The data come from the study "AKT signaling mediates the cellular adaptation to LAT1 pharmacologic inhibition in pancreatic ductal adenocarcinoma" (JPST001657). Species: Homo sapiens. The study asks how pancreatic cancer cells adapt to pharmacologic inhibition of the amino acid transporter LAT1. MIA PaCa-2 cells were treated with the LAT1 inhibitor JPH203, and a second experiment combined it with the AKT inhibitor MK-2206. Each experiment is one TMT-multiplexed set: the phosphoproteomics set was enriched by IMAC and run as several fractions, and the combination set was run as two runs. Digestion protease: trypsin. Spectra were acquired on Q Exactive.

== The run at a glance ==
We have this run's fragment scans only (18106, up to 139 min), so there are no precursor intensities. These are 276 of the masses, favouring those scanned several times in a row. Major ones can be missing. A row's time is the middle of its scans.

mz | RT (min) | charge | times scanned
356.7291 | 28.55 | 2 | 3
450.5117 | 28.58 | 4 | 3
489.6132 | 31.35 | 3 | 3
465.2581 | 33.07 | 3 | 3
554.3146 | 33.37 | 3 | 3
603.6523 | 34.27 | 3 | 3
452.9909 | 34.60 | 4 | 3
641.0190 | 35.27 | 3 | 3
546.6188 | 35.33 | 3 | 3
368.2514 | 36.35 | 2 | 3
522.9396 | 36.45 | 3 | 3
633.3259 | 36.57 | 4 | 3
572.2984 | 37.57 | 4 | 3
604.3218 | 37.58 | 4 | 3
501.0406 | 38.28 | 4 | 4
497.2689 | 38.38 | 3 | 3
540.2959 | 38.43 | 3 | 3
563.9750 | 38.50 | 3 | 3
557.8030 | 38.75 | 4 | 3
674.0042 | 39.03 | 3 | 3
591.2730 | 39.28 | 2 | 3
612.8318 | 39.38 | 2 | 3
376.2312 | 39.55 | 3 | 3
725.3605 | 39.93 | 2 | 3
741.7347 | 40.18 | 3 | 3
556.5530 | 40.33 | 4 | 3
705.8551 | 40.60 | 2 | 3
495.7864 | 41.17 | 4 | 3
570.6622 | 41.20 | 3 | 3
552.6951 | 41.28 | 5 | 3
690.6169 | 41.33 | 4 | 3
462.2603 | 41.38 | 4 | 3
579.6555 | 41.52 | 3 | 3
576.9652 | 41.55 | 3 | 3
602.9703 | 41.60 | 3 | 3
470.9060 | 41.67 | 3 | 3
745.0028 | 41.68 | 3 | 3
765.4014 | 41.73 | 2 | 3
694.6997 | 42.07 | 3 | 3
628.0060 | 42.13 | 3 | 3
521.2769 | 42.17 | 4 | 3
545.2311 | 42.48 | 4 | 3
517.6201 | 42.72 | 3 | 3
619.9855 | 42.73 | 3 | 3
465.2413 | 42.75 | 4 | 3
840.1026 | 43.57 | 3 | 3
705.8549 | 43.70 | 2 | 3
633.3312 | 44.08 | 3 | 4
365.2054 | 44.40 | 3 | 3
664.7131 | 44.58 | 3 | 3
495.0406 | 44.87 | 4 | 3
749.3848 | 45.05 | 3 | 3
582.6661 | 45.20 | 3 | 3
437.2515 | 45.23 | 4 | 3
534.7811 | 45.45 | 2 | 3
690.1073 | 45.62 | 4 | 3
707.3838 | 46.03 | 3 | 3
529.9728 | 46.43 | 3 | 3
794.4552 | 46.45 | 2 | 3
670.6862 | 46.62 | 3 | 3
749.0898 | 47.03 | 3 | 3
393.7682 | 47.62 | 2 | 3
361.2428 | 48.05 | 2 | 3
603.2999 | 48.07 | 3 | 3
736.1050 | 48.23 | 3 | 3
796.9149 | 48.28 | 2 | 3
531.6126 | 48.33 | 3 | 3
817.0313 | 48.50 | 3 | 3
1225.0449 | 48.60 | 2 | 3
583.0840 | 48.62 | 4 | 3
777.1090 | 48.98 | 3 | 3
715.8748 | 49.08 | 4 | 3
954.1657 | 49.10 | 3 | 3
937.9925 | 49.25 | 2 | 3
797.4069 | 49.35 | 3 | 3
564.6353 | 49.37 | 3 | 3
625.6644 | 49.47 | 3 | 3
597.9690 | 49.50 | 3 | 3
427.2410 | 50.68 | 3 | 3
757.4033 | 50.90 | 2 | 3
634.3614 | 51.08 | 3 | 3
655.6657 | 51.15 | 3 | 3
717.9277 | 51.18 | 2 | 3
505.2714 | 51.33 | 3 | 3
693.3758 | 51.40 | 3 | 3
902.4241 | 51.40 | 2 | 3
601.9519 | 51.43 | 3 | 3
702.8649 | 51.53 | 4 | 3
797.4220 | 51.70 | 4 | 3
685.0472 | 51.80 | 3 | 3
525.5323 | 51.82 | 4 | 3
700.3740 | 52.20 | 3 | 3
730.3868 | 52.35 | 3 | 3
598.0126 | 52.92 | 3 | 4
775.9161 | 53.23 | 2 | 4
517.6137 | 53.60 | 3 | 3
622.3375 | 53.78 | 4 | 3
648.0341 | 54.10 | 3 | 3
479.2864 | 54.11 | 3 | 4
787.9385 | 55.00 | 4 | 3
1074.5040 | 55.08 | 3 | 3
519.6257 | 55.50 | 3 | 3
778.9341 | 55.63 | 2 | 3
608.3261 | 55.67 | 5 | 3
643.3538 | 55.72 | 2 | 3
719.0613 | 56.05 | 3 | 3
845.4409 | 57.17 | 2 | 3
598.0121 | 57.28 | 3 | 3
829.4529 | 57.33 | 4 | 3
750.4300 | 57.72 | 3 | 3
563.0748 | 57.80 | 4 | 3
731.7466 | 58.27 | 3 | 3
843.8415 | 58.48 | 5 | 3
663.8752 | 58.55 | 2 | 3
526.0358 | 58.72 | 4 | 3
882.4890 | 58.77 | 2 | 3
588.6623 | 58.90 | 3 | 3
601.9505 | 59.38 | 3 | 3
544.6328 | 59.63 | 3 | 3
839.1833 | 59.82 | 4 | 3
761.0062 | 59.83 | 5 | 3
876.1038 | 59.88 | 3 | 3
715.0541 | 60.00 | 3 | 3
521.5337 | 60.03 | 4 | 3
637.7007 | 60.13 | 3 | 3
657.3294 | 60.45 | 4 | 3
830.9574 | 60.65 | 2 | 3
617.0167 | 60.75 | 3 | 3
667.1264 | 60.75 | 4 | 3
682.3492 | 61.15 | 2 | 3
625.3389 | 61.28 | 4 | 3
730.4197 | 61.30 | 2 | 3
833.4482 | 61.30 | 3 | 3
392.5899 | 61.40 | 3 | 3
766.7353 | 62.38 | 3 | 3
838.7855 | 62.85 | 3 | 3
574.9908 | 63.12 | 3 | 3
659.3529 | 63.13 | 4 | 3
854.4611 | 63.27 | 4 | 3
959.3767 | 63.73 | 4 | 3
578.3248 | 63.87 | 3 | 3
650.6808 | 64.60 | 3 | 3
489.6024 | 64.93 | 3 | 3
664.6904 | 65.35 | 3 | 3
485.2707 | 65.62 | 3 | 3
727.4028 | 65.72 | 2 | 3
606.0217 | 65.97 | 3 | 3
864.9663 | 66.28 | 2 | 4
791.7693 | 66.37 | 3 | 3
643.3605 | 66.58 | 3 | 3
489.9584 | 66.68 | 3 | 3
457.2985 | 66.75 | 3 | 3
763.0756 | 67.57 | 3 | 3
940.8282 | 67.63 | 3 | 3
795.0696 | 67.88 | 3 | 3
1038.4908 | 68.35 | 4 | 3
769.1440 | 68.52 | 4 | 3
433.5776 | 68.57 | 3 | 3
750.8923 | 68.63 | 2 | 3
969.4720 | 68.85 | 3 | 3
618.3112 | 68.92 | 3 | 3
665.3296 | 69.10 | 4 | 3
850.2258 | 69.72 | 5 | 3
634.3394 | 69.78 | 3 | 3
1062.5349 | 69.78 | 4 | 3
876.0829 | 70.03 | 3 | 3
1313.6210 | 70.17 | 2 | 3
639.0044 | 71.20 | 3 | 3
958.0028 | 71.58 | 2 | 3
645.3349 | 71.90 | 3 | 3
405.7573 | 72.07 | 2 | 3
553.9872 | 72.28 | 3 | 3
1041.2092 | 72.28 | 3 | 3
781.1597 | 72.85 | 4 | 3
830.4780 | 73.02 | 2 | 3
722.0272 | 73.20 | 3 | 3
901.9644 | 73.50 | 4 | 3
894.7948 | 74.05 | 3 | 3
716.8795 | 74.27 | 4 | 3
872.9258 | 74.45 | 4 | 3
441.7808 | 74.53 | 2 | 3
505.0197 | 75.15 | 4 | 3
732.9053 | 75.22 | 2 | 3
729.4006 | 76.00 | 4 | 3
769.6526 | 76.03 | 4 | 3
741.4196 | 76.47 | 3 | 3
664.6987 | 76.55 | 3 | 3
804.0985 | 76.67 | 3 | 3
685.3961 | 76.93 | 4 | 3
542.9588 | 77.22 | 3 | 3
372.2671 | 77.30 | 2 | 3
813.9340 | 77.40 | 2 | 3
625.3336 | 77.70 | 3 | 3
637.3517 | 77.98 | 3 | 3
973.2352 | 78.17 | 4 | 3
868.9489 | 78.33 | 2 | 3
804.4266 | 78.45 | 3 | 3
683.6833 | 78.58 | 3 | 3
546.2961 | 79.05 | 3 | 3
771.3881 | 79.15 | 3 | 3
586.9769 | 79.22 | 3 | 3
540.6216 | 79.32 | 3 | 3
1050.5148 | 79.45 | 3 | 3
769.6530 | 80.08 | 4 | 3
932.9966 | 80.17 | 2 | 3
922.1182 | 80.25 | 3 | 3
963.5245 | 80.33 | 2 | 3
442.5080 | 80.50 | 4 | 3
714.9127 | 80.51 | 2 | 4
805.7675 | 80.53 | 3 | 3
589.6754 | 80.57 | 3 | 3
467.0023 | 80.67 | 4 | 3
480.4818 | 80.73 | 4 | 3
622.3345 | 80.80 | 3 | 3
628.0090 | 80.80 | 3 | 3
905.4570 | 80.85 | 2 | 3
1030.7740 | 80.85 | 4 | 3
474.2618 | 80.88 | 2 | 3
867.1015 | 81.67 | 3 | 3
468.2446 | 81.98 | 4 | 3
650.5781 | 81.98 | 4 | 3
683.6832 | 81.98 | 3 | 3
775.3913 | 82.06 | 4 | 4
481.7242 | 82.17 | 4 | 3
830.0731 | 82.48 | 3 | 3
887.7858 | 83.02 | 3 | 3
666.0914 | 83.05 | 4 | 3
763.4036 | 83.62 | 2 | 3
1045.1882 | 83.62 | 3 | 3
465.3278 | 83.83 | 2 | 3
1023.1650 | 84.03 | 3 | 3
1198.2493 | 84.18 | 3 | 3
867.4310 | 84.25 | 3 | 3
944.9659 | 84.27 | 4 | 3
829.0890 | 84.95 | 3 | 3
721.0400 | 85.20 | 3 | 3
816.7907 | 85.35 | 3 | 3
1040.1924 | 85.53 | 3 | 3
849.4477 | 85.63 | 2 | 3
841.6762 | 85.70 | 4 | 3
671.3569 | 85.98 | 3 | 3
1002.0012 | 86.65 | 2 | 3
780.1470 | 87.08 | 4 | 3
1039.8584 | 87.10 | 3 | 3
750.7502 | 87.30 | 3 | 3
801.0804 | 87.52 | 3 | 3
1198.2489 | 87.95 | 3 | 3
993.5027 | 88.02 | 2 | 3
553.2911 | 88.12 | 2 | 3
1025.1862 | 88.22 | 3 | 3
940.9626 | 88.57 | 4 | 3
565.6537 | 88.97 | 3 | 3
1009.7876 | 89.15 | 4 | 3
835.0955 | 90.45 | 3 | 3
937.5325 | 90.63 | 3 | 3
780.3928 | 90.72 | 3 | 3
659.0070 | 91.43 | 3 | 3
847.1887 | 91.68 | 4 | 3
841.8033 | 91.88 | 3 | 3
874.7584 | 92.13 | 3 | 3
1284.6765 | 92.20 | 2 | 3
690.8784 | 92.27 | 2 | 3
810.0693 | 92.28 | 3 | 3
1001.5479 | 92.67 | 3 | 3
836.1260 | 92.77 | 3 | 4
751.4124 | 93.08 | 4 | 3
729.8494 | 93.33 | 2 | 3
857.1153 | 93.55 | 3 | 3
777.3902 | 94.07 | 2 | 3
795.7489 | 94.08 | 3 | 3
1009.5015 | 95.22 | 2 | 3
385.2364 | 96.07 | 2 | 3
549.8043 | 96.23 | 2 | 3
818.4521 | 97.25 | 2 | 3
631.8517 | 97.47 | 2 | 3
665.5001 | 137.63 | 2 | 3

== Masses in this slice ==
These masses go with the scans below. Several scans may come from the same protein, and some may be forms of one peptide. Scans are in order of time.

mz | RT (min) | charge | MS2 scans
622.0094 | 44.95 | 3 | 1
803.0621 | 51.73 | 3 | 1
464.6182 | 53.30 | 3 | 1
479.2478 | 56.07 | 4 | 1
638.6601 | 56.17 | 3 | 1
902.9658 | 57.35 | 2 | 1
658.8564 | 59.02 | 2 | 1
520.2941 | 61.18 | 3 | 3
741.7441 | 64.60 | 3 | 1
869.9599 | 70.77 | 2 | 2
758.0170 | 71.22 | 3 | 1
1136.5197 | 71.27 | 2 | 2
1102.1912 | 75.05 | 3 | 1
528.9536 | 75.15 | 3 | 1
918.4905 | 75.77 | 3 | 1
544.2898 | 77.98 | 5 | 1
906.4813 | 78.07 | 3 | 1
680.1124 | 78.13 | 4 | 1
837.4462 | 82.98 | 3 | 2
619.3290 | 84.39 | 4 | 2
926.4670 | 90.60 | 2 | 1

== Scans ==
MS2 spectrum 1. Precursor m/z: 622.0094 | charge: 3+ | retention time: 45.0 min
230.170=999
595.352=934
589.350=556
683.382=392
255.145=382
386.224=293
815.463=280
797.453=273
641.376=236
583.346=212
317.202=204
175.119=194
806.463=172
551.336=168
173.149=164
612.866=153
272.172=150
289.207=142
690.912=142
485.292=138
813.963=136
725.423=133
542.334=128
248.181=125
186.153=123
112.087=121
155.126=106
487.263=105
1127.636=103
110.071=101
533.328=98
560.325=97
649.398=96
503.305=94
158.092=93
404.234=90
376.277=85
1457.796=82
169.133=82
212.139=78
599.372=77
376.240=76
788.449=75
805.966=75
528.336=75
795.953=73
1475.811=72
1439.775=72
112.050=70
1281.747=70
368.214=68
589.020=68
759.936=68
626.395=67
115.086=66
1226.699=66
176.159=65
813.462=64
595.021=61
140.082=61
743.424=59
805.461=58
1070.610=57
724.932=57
Candidates: {"[+229.1629]-SS[+79.9663]VGPSK[+229.1629]PVSQPR": "likely", "[+229.1629]-SSVGPS[+79.9663]K[+229.1629]PVSQPR": "unlikely"}
Annotation under the best match: y1 (175.12), y2 (272.17), y4 (487.26), y6 (683.38), y9++ (612.87), y10 (1281.75), y10++ (641.38), y11++ (690.91), b1 (317.20), y1-NH3 (158.09), y2-NH3 (255.15), y12-H3PO4++ (725.42), b2-H3PO4 (386.22), b3-H3PO4 (485.29), b7-H3PO4++ (542.33), a1 (289.21), parent-H3PO4+++ (589.35), internal-GPSK[+229.1629] (599.37), immonium R-NH3 (112.09), tag ion (230.17)

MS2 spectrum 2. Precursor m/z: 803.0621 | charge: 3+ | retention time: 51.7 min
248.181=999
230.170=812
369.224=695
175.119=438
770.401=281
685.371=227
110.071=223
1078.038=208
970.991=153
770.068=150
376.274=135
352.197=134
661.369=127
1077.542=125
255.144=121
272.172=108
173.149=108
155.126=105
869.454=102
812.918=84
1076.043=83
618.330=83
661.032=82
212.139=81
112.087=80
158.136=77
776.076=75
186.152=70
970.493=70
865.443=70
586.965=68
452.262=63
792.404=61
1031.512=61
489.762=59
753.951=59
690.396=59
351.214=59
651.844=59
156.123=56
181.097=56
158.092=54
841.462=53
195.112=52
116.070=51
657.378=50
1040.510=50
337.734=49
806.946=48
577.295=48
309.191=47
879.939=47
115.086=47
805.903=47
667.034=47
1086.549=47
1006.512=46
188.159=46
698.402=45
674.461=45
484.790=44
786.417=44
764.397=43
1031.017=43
Candidates: {"[+229.1629]-S[+79.9663]PTTTALC[+57.0215]LFRM[+15.9949]SEIQAR": "unlikely", "[+229.1629]-SPT[+79.9663]TTALC[+57.0215]LFRM[+15.9949]SEIQAR": "unlikely"}
Annotation under the best match: y1 (175.12), y6++ (352.20), y8 (1006.51), y9++ (577.30), y12++ (770.40), y13++ (805.90), y1-NH3 (158.09), y6-H2O (685.37), y7-CH4SO (786.42), immonium R-NH3 (112.09), tag ion (230.17)

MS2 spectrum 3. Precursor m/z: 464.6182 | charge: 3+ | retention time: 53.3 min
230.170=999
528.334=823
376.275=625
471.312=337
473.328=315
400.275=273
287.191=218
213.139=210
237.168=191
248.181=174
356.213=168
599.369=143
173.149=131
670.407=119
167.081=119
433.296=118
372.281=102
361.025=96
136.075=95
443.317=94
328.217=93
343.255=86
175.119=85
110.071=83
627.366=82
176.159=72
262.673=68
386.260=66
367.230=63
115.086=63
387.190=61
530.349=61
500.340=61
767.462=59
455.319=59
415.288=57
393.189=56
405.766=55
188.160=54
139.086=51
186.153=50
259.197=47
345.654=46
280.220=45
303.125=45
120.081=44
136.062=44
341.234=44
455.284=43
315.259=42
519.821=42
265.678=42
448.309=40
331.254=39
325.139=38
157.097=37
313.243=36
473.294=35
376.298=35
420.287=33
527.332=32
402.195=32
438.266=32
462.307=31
Candidates: {"[+229.1629]-GLAGPPAS[-18.0106]PGK[+229.1629]": "probable"}
Annotation: y1 (376.28), y2 (433.30), y3 (530.35), y3++ (265.68), y4 (599.37), y5 (670.41), y6 (767.46), b1 (287.19), b2 (400.28), b3 (471.31), b4 (528.33), y2-H2O (415.29), a1 (259.20), a2 (372.28), a3 (443.32), a4 (500.34), internal-S[-18.0106]P-CO (139.09), internal-S[-18.0106]P (167.08), tag ion (230.17)

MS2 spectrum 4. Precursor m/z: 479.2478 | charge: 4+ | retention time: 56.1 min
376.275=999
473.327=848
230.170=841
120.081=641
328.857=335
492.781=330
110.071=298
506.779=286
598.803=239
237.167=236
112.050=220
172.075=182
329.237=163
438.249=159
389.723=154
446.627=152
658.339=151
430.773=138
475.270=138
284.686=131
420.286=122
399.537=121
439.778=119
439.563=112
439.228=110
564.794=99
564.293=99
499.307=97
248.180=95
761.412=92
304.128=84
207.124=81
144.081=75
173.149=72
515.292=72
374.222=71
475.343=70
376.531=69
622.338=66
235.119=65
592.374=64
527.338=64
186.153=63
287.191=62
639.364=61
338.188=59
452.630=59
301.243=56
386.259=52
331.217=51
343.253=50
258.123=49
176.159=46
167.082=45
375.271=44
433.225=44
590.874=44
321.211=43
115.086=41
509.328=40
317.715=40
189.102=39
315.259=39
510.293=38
Candidates: {"[+229.1629]-GSTFRPHDS[+79.9663]FPK[+229.1629]": "confident"}
Annotation: y1 (376.28), y2 (473.33), y2++ (237.17), b1 (287.19), b2 (374.22), b3 (475.27), b4 (622.34), b5++ (389.72), b6++ (438.25), b7++ (506.78), b7+++ (338.19), b8++ (564.29), b8+++ (376.53), b5-NH3 (761.41), b9-H3PO4++ (598.80), internal-PH-CO (207.12), internal-PH (235.12), immonium H (110.07), immonium F (120.08), tag ion (230.17), b8++ 13C (564.79)

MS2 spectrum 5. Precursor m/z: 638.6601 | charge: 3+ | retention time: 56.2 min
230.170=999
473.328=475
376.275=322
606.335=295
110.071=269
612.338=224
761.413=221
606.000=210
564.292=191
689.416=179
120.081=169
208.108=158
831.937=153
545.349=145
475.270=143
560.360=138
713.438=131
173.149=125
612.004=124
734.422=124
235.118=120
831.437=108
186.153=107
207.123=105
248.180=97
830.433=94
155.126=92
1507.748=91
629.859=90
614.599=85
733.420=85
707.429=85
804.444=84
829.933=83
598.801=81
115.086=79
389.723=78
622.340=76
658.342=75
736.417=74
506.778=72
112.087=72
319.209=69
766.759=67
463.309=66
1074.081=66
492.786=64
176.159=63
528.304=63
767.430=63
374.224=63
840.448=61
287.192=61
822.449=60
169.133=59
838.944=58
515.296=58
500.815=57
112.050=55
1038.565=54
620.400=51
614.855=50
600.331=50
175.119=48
The same neutral mass as scan 4, at another charge and at about the same time. Shared peaks include that scan's b2, b3, b4, b5++, b7++, b8++, y1 and y2.
Candidates: {"[+229.1629]-GSTFRPHDS[+79.9663]FPK[+229.1629]": "confident"}
Annotation: y1 (376.28), y2 (473.33), y3 (620.40), b1 (287.19), b2 (374.22), b3 (475.27), b4 (622.34), b5++ (389.72), b7++ (506.78), b8++ (564.29), y4-H3PO4 (689.42), y5-H3PO4 (804.44), y7-H3PO4 (1038.57), b5-NH3 (761.41), b9-H3PO4++ (598.80), parent-H3PO4+++ (606.00), immonium H (110.07), immonium R-NH3 (112.09), immonium F (120.08), tag ion (230.17), parent-H3PO4+++ 13C (606.34)

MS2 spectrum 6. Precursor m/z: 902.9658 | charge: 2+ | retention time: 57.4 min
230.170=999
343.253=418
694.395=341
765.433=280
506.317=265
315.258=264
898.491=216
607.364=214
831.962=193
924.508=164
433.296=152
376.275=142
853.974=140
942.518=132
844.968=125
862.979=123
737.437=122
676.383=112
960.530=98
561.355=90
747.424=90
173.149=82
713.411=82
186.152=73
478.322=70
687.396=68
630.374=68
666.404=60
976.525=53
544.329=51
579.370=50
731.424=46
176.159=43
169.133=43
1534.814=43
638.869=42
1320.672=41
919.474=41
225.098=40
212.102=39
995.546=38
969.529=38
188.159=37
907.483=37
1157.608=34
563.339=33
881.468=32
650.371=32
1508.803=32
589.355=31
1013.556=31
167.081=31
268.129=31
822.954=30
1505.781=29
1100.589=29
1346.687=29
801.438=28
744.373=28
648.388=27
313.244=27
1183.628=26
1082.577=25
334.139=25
Candidates: {"[+229.1629]-LYTSAPNT[+79.9663]SQGK[+229.1629]": "possible", "[+229.1629]-LYTSAPNTS[+79.9663]QGK[+229.1629]": "possible"}
Annotation under the best match: y1 (376.28), y2 (433.30), y3 (561.36), y4 (648.39), b1 (343.25), b2 (506.32), b3 (607.36), b4 (694.40), b5 (765.43), b7 (976.53), y3-NH3 (544.33), y4-H2O (630.37), y5-H3PO4 (731.42), y7-H3PO4 (942.52), y8-H3PO4 (1013.56), y9-H3PO4 (1100.59), b3-H2O (589.36), b4-H2O (676.38), b5-H2O (747.42), a1 (315.26), a2 (478.32), a3 (579.37), a4 (666.40), a5 (737.44), parent-H3PO4++ (853.97), internal-PN (212.10), tag ion (230.17)

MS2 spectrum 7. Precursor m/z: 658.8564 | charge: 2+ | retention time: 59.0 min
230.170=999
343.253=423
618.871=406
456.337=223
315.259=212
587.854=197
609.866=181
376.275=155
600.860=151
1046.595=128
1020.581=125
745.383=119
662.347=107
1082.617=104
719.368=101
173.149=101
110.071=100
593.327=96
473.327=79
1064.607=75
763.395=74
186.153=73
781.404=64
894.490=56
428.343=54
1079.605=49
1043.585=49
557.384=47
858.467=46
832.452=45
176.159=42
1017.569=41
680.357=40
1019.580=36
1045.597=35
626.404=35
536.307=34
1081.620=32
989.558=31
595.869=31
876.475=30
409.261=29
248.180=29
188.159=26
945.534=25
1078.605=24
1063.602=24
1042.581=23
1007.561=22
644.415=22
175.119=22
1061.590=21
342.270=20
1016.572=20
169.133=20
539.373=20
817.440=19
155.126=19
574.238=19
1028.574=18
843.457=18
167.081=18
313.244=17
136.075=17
Candidates: {"[+229.1629]-LITS[+79.9663]GC[+57.0215]K[+229.1629]": "likely", "[+229.1629]-LIT[+79.9663]SGC[+57.0215]K[+229.1629]": "unlikely"}
Annotation under the best match: y1 (376.28), y2 (536.31), y3 (593.33), b1 (343.25), b2 (456.34), b3 (557.38), b5 (781.40), y4-H3PO4 (662.35), y6-H3PO4 (876.48), b3-H2O (539.37), b4-H3PO4 (626.40), b5-H2O (763.40), b6-H3PO4 (843.46), a1 (315.26), a2 (428.34), parent-H3PO4++ (609.87), tag ion (230.17)

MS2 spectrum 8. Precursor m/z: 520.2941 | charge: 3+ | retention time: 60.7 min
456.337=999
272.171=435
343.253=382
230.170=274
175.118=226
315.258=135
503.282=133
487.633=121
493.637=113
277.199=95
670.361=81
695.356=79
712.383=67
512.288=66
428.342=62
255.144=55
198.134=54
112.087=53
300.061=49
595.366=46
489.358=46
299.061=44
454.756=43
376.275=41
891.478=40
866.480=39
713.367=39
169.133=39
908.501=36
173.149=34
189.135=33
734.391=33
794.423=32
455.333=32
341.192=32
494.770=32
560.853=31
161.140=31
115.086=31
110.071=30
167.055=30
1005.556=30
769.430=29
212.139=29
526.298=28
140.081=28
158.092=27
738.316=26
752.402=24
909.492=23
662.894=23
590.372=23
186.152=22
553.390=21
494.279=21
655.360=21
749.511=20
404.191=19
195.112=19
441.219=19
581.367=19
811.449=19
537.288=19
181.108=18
Candidates: {"[+229.1629]-LLPPVGTGRS[+79.9663]PR": "confident"}
Annotation: y1 (175.12), y2 (272.17), b1 (343.25), b2 (456.34), b3 (553.39), b5 (749.51), b9++ (560.85), y1-NH3 (158.09), y2-NH3 (255.14), y3-H3PO4 (341.19), y6-H3PO4 (655.36), y7-H3PO4 (712.38), y8-H3PO4 (811.45), y9-H3PO4 (908.50), y9-H3PO4++ (454.76), y10-H3PO4 (1005.56), y10-H3PO4++ (503.28), b10-H3PO4++ (595.37), a1 (315.26), a2 (428.34), parent-H3PO4+++ (487.63), internal-PP (195.11), immonium R-NH3 (112.09), tag ion (230.17)

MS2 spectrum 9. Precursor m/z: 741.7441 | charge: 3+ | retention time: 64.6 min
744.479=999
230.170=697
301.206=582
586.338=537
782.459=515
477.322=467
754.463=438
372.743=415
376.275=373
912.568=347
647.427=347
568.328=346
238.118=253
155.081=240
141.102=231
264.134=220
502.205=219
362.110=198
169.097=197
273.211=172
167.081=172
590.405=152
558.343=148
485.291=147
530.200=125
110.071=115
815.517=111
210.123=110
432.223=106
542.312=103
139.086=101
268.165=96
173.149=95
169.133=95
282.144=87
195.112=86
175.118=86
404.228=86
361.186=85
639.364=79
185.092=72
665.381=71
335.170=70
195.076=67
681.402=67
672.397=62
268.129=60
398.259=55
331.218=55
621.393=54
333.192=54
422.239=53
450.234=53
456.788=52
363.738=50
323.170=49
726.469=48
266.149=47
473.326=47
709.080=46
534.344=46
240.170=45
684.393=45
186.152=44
Candidates: {"[+229.1629]-APSTPVPPS[+79.9663]PAPAPGLTK[+229.1629]": "confident"}
Annotation: y1 (376.28), y2 (477.32), y3 (590.41), y4 (647.43), y5 (744.48), y5++ (372.74), y6 (815.52), y7 (912.57), y7++ (456.79), b1 (301.21), b2 (398.26), b3 (485.29), b4 (586.34), b6 (782.46), y5-H2O (726.47), y5-H2O++ (363.74), y12-H3PO4++ (672.40), b4-H2O (568.33), b5-H2O (665.38), a1 (273.21), a4 (558.34), a6 (754.46), parent-H3PO4+++ (709.08), internal-PA-CO (141.10), internal-PG (155.08), internal-PS-H2O (167.08), internal-PA (169.10), internal-PS (185.09), internal-PP (195.11), internal-PAP (266.15), internal-PGL (268.17), internal-PAPG (323.17), internal-PPS[+79.9663] (362.11), internal-PPS[+79.9663]PA (530.20), tag ion (230.17)

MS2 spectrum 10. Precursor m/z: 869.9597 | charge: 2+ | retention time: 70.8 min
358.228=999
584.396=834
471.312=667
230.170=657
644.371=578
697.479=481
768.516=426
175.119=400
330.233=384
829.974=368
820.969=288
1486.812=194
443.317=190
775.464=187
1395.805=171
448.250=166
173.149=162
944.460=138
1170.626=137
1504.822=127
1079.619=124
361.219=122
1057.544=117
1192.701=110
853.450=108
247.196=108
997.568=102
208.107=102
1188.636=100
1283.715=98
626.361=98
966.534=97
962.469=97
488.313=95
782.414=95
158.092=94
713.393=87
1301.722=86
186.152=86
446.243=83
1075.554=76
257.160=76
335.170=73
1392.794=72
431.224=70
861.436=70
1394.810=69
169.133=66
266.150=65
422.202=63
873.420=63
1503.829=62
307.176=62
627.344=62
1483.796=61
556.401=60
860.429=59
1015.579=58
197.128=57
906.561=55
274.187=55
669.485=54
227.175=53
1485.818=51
Candidates: {"[+229.1629]-QILIAC[+57.0215]S[+79.9663]PVSSVR": "confident"}
Annotation: y1 (175.12), y2 (274.19), y3 (361.22), y4 (448.25), y6 (644.37), b1 (358.23), b2 (471.31), b3 (584.40), b4 (697.48), b5 (768.52), y1-NH3 (158.09), y2-NH3 (257.16), y4-NH3 (431.22), y6-H2O (626.36), y6-NH3 (627.34), y7-H3PO4 (713.39), y8-H3PO4 (873.42), y9-H3PO4 (944.46), y10-H3PO4 (1057.54), y11-H3PO4 (1170.63), y12-H3PO4 (1283.72), b7-H3PO4 (997.57), a1 (330.23), a2 (443.32), a3 (556.40), a4 (669.49), parent-H3PO4++ (820.97), internal-PV-CO (169.13), internal-PV (197.13), internal-IL (227.18), tag ion (230.17)

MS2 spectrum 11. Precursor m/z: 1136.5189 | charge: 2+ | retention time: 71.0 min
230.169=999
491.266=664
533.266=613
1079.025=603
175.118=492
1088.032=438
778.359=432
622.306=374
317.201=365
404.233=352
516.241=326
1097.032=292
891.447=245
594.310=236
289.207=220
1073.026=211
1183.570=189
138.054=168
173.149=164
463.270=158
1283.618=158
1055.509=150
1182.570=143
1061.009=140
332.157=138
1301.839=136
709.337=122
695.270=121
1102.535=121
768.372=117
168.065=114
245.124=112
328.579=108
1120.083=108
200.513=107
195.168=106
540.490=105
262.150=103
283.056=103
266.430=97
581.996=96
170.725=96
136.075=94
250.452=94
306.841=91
Candidates: {"[+229.1629]-SSSMSS[+79.9663]LTGAYTSGIPSSSR": "probable"}
Annotation: y1 (175.12), y2 (262.15), y5 (533.27), y9 (891.45), y12 (1182.57), y13 (1283.62), b1 (317.20), b2 (404.23), b3 (491.27), b4 (622.31), b5 (709.34), y2-NH3 (245.12), y3-NH3 (332.16), y5-NH3 (516.24), b6-H3PO4 (778.36), a1 (289.21), a3 (463.27), a4 (594.31), immonium Y (136.08), tag ion (230.17), y12 13C (1183.57)

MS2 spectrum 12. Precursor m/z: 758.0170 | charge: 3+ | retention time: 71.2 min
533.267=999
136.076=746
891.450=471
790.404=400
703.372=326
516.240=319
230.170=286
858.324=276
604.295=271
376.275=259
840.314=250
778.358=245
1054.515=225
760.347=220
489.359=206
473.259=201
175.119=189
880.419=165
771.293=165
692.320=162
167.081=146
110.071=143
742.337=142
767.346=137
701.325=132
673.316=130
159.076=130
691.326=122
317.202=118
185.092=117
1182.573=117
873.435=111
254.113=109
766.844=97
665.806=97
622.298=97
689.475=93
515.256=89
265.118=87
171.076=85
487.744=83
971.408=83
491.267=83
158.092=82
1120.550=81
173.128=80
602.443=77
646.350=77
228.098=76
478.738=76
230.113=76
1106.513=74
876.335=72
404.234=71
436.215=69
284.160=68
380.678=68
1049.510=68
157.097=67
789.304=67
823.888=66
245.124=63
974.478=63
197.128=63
The same neutral mass as scan 11, at another charge and at about the same time. A modification may sit on another residue here, which would move the fragments between the two sites. Shared peaks include scan 11's b1, b2, y1, y5, y9 and y12.
Candidates: {"[+229.1629]-SSS[+79.9663]MSSLTGAYTSGIPSSSR": "possible", "[+229.1629]-SSSMS[+79.9663]SLTGAYTSGIPSSSR": "unlikely"}
Annotation under the best match: y1 (175.12), y4 (436.22), y5 (533.27), y6 (646.35), y7 (703.37), y8 (790.40), y9 (891.45), y10 (1054.52), y12 (1182.57), b1 (317.20), b2 (404.23), b5 (789.30), b6 (876.34), y1-NH3 (158.09), y2-NH3 (245.12), y5-H2O (515.26), y5-NH3 (516.24), y9-H2O (873.44), b3-H3PO4 (473.26), b4-H3PO4 (604.30), b5-H3PO4 (691.33), b5-H2O (771.29), b6-H3PO4 (778.36), b6-H2O (858.32), b7-H2O (971.41), b9-H3PO4 (1049.51), b10-H3PO4 (1120.55), internal-PS-CO (157.10), internal-TG (159.08), internal-PS-H2O (167.08), internal-PS (185.09), internal-TGA (230.11), internal-YT (265.12), immonium Y (136.08), tag ion (230.17)

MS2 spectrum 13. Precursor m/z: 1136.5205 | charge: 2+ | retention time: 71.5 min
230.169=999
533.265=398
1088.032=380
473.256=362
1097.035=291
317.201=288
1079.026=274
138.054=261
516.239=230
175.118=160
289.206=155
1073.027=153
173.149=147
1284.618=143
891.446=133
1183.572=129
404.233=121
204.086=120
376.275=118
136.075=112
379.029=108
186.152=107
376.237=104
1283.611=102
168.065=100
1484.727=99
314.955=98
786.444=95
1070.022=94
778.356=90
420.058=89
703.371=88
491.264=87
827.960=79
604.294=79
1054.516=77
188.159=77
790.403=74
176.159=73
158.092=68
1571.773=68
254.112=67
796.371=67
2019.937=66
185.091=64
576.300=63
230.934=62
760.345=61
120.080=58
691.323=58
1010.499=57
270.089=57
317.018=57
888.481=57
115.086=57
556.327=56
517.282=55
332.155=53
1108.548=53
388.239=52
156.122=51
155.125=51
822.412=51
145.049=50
Same precursor as scan 11. A modification may sit on another residue here, which would move the fragments between the two sites. Shared peaks include that scan's b1, b2, b3, y1, y5 and y9.
Candidates: {"[+229.1629]-SSSMSSLT[+79.9663]GAYTSGIPSSSR": "possible", "[+229.1629]-SSSMS[+79.9663]SLTGAYTSGIPSSSR": "unlikely", "[+229.1629]-SSSMSS[+79.9663]LTGAYTSGIPSSSR": "unlikely"}
Annotation under the best match: y1 (175.12), y5 (533.27), y7 (703.37), y8 (790.40), y9 (891.45), y10 (1054.52), b1 (317.20), b2 (404.23), b3 (491.26), b6 (796.37), y1-NH3 (158.09), y3-NH3 (332.16), y5-NH3 (516.24), b3-H2O (473.26), b4-H2O (604.29), b5-H2O (691.32), b6-H2O (778.36), b11-H3PO4 (1283.61), a1 (289.21), a2 (376.24), immonium Y (136.08), tag ion (230.17), b11-H3PO4 13C (1284.62)

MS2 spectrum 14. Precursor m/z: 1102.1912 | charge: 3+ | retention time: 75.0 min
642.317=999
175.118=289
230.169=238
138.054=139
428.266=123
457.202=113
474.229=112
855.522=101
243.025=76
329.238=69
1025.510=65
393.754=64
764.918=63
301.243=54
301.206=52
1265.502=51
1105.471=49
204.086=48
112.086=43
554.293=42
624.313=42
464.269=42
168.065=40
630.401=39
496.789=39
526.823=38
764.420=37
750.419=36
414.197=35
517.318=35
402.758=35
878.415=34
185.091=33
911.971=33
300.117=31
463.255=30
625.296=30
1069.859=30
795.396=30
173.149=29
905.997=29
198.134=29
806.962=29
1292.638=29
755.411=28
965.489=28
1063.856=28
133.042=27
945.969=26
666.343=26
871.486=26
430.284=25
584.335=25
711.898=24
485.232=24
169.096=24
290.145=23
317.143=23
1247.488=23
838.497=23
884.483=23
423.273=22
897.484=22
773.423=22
Candidates: {"[+229.1629]-VTSLRS[+79.9663]PGASVSSSLTSLC[+57.0215]SSSSDPAPSDR": "confident"}
Annotation: y1 (175.12), y2 (290.15), y4 (474.23), y6 (642.32), y11 (1105.47), y12 (1265.50), b1 (329.24), b2 (430.28), b3 (517.32), b4 (630.40), b5++ (393.75), b8++ (554.29), y4-NH3 (457.20), y6-H2O (624.31), y6-NH3 (625.30), y12-H2O (1247.49), b6-H3PO4 (855.52), b6-H3PO4++ (428.27), b10-H3PO4++ (584.34), b14-H3PO4++ (764.42), b16-H3PO4++ (871.49), a1 (301.24), internal-PA (169.10), internal-PS (185.09), internal-SDP (300.12), immonium R-NH3 (112.09), immonium C(cam) (133.04), tag ion (230.17), b14-H3PO4++ 13C (764.92)

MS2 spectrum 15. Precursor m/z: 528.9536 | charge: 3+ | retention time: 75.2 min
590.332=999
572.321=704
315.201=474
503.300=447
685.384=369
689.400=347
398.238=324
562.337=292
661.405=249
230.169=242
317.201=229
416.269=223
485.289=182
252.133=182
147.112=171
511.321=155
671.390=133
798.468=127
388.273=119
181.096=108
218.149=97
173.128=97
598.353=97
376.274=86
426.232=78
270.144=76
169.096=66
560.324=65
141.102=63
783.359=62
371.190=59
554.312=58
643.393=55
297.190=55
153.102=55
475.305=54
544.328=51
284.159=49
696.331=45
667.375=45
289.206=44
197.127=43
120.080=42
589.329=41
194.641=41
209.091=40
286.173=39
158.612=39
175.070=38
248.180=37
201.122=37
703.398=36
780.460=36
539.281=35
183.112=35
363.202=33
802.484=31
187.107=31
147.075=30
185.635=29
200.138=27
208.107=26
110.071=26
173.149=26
Candidates: unknown

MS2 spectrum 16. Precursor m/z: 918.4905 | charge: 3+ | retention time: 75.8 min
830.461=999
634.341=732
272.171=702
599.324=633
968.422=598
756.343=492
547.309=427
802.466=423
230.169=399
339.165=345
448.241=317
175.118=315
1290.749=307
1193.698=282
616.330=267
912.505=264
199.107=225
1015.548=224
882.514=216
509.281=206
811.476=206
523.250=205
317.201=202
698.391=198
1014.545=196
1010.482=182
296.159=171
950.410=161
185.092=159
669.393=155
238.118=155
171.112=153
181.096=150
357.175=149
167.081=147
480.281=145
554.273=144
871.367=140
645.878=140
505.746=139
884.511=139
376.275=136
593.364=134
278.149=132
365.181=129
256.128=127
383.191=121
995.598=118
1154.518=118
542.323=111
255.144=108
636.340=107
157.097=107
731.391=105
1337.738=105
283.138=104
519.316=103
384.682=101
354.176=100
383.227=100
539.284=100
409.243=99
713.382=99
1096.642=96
Candidates: {"[+229.1629]-SRS[+79.9663]GALEPPTSAPPTLALVPGGAAAR": "probable", "[+229.1629]-S[+79.9663]RSGALEPPTSAPPTLALVPGGAAAR": "unlikely"}
Annotation under the best match: y1 (175.12), y7 (599.32), y8 (698.39), y9 (811.48), y10 (882.51), y11 (995.60), y12 (1096.64), y13 (1193.70), y14 (1290.75), y14++ (645.88), b1 (317.20), b5++ (384.68), b7 (1010.48), b7++ (505.75), b8++ (554.27), b3-H3PO4 (542.32), b7-H3PO4 (912.51), internal-SAP-H2O (238.12), internal-SAP (256.13), internal-PPT-H2O (278.15), internal-PGGA (283.14), internal-PPT (296.16), internal-PGGAA (354.18), internal-PTSA (357.18), internal-PPTS (383.19), internal-PTLA (383.23), internal-PPTL (409.24), internal-PPTLA (480.28), internal-PPTLAL (593.36), tag ion (230.17)

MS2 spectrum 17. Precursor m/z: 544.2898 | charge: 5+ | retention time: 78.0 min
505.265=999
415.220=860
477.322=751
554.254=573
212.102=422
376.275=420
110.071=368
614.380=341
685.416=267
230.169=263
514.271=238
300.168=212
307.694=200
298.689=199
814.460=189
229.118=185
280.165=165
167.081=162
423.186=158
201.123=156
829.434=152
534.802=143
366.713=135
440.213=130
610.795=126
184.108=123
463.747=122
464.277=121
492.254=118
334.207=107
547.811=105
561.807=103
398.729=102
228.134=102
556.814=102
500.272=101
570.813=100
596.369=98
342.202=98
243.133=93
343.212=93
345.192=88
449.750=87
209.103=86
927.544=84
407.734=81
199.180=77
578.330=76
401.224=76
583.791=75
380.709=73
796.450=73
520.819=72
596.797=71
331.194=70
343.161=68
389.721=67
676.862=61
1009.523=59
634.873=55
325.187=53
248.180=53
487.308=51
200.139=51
Candidates: {"[+229.1629]-SRESAS[+79.9663]PTIPNLDLLEAHTK[+229.1629]": "confident"}
Annotation: y1 (376.28), y2 (477.32), y3 (614.38), y3++ (307.69), y4 (685.42), y4++ (343.21), y5 (814.46), y5++ (407.73), y6 (927.54), y6++ (464.28), y7++ (520.82), y8++ (578.33), y9++ (634.87), b4++ (345.19), b5++ (380.71), y3-H2O (596.37), y3-H2O++ (298.69), y4-H2O++ (334.21), y5-H2O (796.45), y5-H2O++ (398.73), b6-H3PO4 (829.43), b6-H3PO4++ (415.22), b7-H3PO4++ (463.75), b8-H3PO4++ (514.27), b8-H2O++ (554.25), b9-H3PO4++ (570.81), b9-H2O++ (610.80), internal-PN-CO (184.11), internal-NL-CO (200.14), internal-LD-CO (201.12), internal-AH (209.10), internal-PN (212.10), internal-NL (228.13), internal-LD (229.12), internal-LE (243.13), internal-IPN (325.19), internal-LDL (342.20), internal-NLD (343.16), internal-PNLD (440.21), immonium H (110.07), tag ion (230.17)

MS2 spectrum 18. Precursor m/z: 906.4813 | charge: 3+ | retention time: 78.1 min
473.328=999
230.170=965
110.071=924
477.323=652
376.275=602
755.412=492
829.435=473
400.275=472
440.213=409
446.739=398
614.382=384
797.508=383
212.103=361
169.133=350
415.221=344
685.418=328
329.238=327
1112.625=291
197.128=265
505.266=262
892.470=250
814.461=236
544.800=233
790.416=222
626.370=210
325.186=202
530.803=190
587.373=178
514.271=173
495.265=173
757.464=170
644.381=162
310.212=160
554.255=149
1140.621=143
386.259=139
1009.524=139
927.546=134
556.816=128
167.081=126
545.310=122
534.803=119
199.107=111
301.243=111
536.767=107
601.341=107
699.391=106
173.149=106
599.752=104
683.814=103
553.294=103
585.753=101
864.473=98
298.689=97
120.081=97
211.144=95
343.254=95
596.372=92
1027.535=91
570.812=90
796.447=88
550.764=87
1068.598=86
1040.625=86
The same neutral mass as scan 17, in a different charge state and at about the same time. Recurring here: scan 17's y1, y2, y3, y4, y5 and y6.
Candidates: {"[+229.1629]-SRESAS[+79.9663]PTIPNLDLLEAHTK[+229.1629]": "probable", "[+229.1629]-SRES[+79.9663]ASPTIPNLDLLEAHTK[+229.1629]": "unlikely", "[+229.1629]-S[+79.9663]RESASPTIPNLDLLEAHTK[+229.1629]": "unlikely"}
Annotation under the best match: y1 (376.28), y2 (477.32), y3 (614.38), y4 (685.42), y5 (814.46), y6 (927.55), y7 (1040.63), y3-H2O (596.37), y3-H2O++ (298.69), y5-H2O (796.45), b6-H3PO4 (829.44), b6-H3PO4++ (415.22), b8-H3PO4 (1027.54), b8-H3PO4++ (514.27), b8-H2O++ (554.26), b9-H3PO4 (1140.62), b9-H3PO4++ (570.81), b13-H3PO4++ (790.42), internal-IPN (325.19), internal-PNLD (440.21), internal-PNLDL (553.29), immonium H (110.07), tag ion (230.17)

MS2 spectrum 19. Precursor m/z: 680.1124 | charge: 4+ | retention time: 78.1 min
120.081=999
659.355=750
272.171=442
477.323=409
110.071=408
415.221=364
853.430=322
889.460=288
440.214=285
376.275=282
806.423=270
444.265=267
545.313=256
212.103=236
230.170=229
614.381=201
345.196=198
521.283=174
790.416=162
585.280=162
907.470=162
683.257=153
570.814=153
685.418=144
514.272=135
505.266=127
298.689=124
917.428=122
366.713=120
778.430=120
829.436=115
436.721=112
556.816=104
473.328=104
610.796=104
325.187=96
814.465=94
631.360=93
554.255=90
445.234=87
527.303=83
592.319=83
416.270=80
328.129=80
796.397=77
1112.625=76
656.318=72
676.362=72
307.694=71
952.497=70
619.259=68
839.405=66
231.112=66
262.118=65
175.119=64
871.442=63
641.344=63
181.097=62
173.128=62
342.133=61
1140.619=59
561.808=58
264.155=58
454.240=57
The same neutral mass as scan 18, in a different charge state and at about the same time. The peaks in common include scan 18's y1, y2, y3, y4 and y5.
Candidates: {"[+229.1629]-SRESAS[+79.9663]PTIPNLDLLEAHTK[+229.1629]": "probable"}
Annotation: y1 (376.28), y2 (477.32), y3 (614.38), y3++ (307.69), y4 (685.42), y5 (814.47), b4++ (345.20), b13++ (839.41), b15++ (952.50), y3-H2O++ (298.69), b6-H3PO4 (829.44), b6-H3PO4++ (415.22), b8-H3PO4++ (514.27), b8-H2O++ (554.26), b9-H3PO4 (1140.62), b9-H3PO4++ (570.81), b9-H2O++ (610.80), b11-H3PO4++ (676.36), b13-H3PO4++ (790.42), internal-IPN (325.19), internal-PNLD (440.21), immonium H (110.07), tag ion (230.17)

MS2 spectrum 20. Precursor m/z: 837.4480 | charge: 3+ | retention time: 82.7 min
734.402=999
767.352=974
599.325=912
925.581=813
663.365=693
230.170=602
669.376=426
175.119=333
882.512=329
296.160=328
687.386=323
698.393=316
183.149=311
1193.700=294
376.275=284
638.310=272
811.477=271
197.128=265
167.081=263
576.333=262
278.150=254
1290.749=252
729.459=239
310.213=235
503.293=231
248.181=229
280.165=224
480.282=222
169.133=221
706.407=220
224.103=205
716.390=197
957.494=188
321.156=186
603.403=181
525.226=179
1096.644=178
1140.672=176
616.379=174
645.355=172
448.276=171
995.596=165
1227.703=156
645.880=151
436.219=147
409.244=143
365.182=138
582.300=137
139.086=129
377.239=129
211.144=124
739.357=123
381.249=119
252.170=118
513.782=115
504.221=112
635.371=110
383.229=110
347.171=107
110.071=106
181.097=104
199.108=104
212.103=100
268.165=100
Against scan 16, this peptide measures about 243.13 Da lighter. Recurring here: scan 16's y8, y9, y10, y11, y12, y13, y14 and y14++. Moved by the same mass: scan 16's b7 to 767.35 (b5 here).
Candidates: {"[+229.1629]-S[+79.9663]GALEPPTSAPPTLALVPGGAAAR": "confident"}
Annotation: y1 (175.12), y7 (599.33), y8 (698.39), y9 (811.48), y10 (882.51), y11 (995.60), y12 (1096.64), y13 (1193.70), y14 (1290.75), y14++ (645.88), b3 (525.23), b4 (638.31), b5 (767.35), y7-NH3 (582.30), b5-H3PO4 (669.38), a5 (739.36), internal-PGG (212.10), internal-PPT-H2O (278.15), internal-PPT (296.16), internal-LVP (310.21), internal-ALVP (381.25), internal-PTLA (383.23), internal-PPTL (409.24), internal-PPTLA (480.28), tag ion (230.17)

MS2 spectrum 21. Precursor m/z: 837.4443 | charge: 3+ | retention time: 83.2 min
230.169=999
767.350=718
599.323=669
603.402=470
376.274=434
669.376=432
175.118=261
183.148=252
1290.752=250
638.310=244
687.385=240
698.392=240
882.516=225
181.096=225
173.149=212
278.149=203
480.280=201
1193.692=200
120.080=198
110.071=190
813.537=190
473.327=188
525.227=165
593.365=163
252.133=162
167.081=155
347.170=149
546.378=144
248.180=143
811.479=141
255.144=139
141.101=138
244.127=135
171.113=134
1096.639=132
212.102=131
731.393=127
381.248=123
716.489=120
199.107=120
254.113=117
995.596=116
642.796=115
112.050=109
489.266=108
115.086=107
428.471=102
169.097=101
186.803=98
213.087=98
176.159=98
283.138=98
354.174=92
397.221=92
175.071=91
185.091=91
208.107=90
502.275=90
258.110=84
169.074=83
The same precursor as scan 20. Recurring here: scan 20's y7, y8, y9, y10, y11, y12, y13 and y14.
Candidates: {"[+229.1629]-S[+79.9663]GALEPPTSAPPTLALVPGGAAAR": "confident"}
Annotation: y1 (175.12), y6 (502.28), y7 (599.32), y8 (698.39), y9 (811.48), y10 (882.52), y11 (995.60), y12 (1096.64), y13 (1193.69), y14 (1290.75), b3 (525.23), b4 (638.31), b5 (767.35), b5-H3PO4 (669.38), internal-PGG (212.10), internal-PGGA (283.14), internal-PGGAA (354.17), internal-ALVP (381.25), internal-PPTLA (480.28), internal-PPTLAL (593.37), tag ion (230.17)

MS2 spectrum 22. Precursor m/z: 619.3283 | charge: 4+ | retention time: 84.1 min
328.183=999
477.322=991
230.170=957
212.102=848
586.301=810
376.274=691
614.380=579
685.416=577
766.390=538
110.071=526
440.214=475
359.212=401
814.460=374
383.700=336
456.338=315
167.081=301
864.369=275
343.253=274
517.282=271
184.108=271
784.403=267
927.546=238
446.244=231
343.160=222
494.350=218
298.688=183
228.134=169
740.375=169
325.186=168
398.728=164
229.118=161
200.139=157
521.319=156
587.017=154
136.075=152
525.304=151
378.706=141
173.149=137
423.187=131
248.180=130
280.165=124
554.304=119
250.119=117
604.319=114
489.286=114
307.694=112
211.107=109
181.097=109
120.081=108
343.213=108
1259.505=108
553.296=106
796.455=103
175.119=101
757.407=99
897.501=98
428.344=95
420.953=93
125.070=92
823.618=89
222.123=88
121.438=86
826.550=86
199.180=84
Against scan 17, the neutral mass is about 243.13 Da lighter. Shared peaks include that scan's y1, y2, y3, y3++, y4, y4++, y5 and y6.
Candidates: {"[+229.1629]-ESAS[+79.9663]PTIPNLDLLEAHTK[+229.1629]": "probable", "[+229.1629]-ESASPT[+79.9663]IPNLDLLEAHTK[+229.1629]": "unlikely"}
Annotation under the best match: y1 (376.27), y2 (477.32), y3 (614.38), y3++ (307.69), y4 (685.42), y4++ (343.21), y5 (814.46), y6 (927.55), b1 (359.21), b2 (446.24), b3 (517.28), y3-H2O++ (298.69), y5-H2O (796.46), y5-H2O++ (398.73), b4-H3PO4 (586.30), b6-H3PO4 (784.40), b6-H2O (864.37), a3 (489.29), internal-PN-CO (184.11), internal-NL-CO (200.14), internal-PN (212.10), internal-NL (228.13), internal-LD (229.12), internal-IPN (325.19), internal-NLD (343.16), internal-PNLD (440.21), internal-PNLDL (553.30), immonium H (110.07), tag ion (230.17)

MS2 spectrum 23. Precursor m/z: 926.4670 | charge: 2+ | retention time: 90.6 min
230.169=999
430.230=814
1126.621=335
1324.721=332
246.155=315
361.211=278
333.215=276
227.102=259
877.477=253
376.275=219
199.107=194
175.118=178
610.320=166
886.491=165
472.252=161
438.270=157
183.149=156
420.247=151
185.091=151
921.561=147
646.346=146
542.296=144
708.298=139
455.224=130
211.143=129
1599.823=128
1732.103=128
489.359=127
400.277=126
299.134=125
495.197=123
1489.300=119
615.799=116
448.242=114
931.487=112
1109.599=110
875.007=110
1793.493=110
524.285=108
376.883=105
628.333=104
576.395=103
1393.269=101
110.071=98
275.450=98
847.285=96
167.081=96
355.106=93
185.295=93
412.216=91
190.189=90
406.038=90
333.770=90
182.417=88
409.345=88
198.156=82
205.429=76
Candidates: {"[+229.1629]-MS[+79.9663]PTPPLFSLPEAR": "probable"}
Annotation: y1 (175.12), y2 (246.16), y4 (472.25), y10 (1126.62), y12 (1324.72), b1 (361.21), y4-NH3 (455.22), y10-NH3 (1109.60), b2-H3PO4 (430.23), b4-H3PO4 (628.33), b4-H2O (708.30), a1 (333.22), parent-H3PO4++ (877.48), internal-PPLFS (542.30), tag ion (230.17)

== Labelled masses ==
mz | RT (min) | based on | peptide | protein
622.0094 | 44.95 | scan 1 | [+229.1629]-SS[+79.9663]VGPSK[+229.1629]PVSQPR (site uncertain) | SPIN1
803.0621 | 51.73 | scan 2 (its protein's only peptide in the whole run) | [+229.1629]-S[+79.9663]PTTTALC[+57.0215]LFRM[+15.9949]SEIQAR (only a guess) | PLXNC1, if the peptide is right (rests on one peptide)
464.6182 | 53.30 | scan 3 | [+229.1629]-GLAGPPAS[-18.0106]PGK[+229.1629] | NHSL3
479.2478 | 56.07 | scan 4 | [+229.1629]-GSTFRPHDS[+79.9663]FPK[+229.1629] | NHSL3
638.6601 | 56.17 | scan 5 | [+229.1629]-GSTFRPHDS[+79.9663]FPK[+229.1629] | NHSL3
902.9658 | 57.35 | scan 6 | [+229.1629]-LYTSAPNT[+79.9663]SQGK[+229.1629] (site uncertain) | DNTTIP2
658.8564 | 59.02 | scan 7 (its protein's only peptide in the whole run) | [+229.1629]-LITS[+79.9663]GC[+57.0215]K[+229.1629] (site uncertain) | TACC1 (rests on one peptide)
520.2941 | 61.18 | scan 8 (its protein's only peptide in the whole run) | [+229.1629]-LLPPVGTGRS[+79.9663]PR | UCKL1 (rests on one peptide)
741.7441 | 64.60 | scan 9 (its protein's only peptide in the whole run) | [+229.1629]-APSTPVPPS[+79.9663]PAPAPGLTK[+229.1629] | MCRS1 (rests on one peptide)
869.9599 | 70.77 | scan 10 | [+229.1629]-QILIAC[+57.0215]S[+79.9663]PVSSVR | DNTTIP2
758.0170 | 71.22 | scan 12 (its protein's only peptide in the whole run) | [+229.1629]-SSS[+79.9663]MSSLTGAYTSGIPSSSR (site uncertain) | POM121C (rests on one peptide)
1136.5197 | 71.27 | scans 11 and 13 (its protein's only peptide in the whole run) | [+229.1629]-SSSMSS[+79.9663]LTGAYTSGIPSSSR | POM121C (rests on one peptide)
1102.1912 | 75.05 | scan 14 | [+229.1629]-VTSLRS[+79.9663]PGASVSSSLTSLC[+57.0215]SSSSDPAPSDR | NHSL3
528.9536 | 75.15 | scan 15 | unlabelled | -
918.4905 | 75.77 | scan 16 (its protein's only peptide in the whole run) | [+229.1629]-SRS[+79.9663]GALEPPTSAPPTLALVPGGAAAR (site uncertain) | LRFN1 (rests on one peptide)
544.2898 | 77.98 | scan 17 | [+229.1629]-SRESAS[+79.9663]PTIPNLDLLEAHTK[+229.1629] | PHF2
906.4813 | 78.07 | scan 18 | [+229.1629]-SRESAS[+79.9663]PTIPNLDLLEAHTK[+229.1629] (site uncertain) | PHF2
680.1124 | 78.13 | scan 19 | [+229.1629]-SRESAS[+79.9663]PTIPNLDLLEAHTK[+229.1629] | PHF2
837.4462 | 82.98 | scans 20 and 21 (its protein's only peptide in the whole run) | [+229.1629]-S[+79.9663]GALEPPTSAPPTLALVPGGAAAR | LRFN1 (rests on one peptide)
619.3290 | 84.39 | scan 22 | [+229.1629]-ESAS[+79.9663]PTIPNLDLLEAHTK[+229.1629] (site uncertain) | PHF2
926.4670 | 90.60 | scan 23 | [+229.1629]-MS[+79.9663]PTPPLFSLPEAR | THOC1

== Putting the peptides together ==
- Scans 3, 4, 5 and 14: 3 peptides of NHS-like protein 3 (NHSL3, Q9P206). These scans cover residues 137-148, 538-548 and 557-586 of its 1035 residues.
- Scans 6 and 10: 2 peptides of Deoxynucleotidyltransferase terminal-interacting protein 2 (DNTTIP2, Q5QJE6). These scans cover residues 111-123 and 426-437 of its 756 residues.
- Scans 16, 20 and 21: 2 peptides of Leucine-rich repeat and fibronectin type III domain-containing protein 1 (LRFN1, Q9P244). These scans cover residues 672-697 of its 771 residues.
- Scans 17, 18, 19 and 22: 2 peptides of Lysine-specific demethylase PHF2 (PHF2, O75151). These scans cover residues 534-553 of its 1096 residues.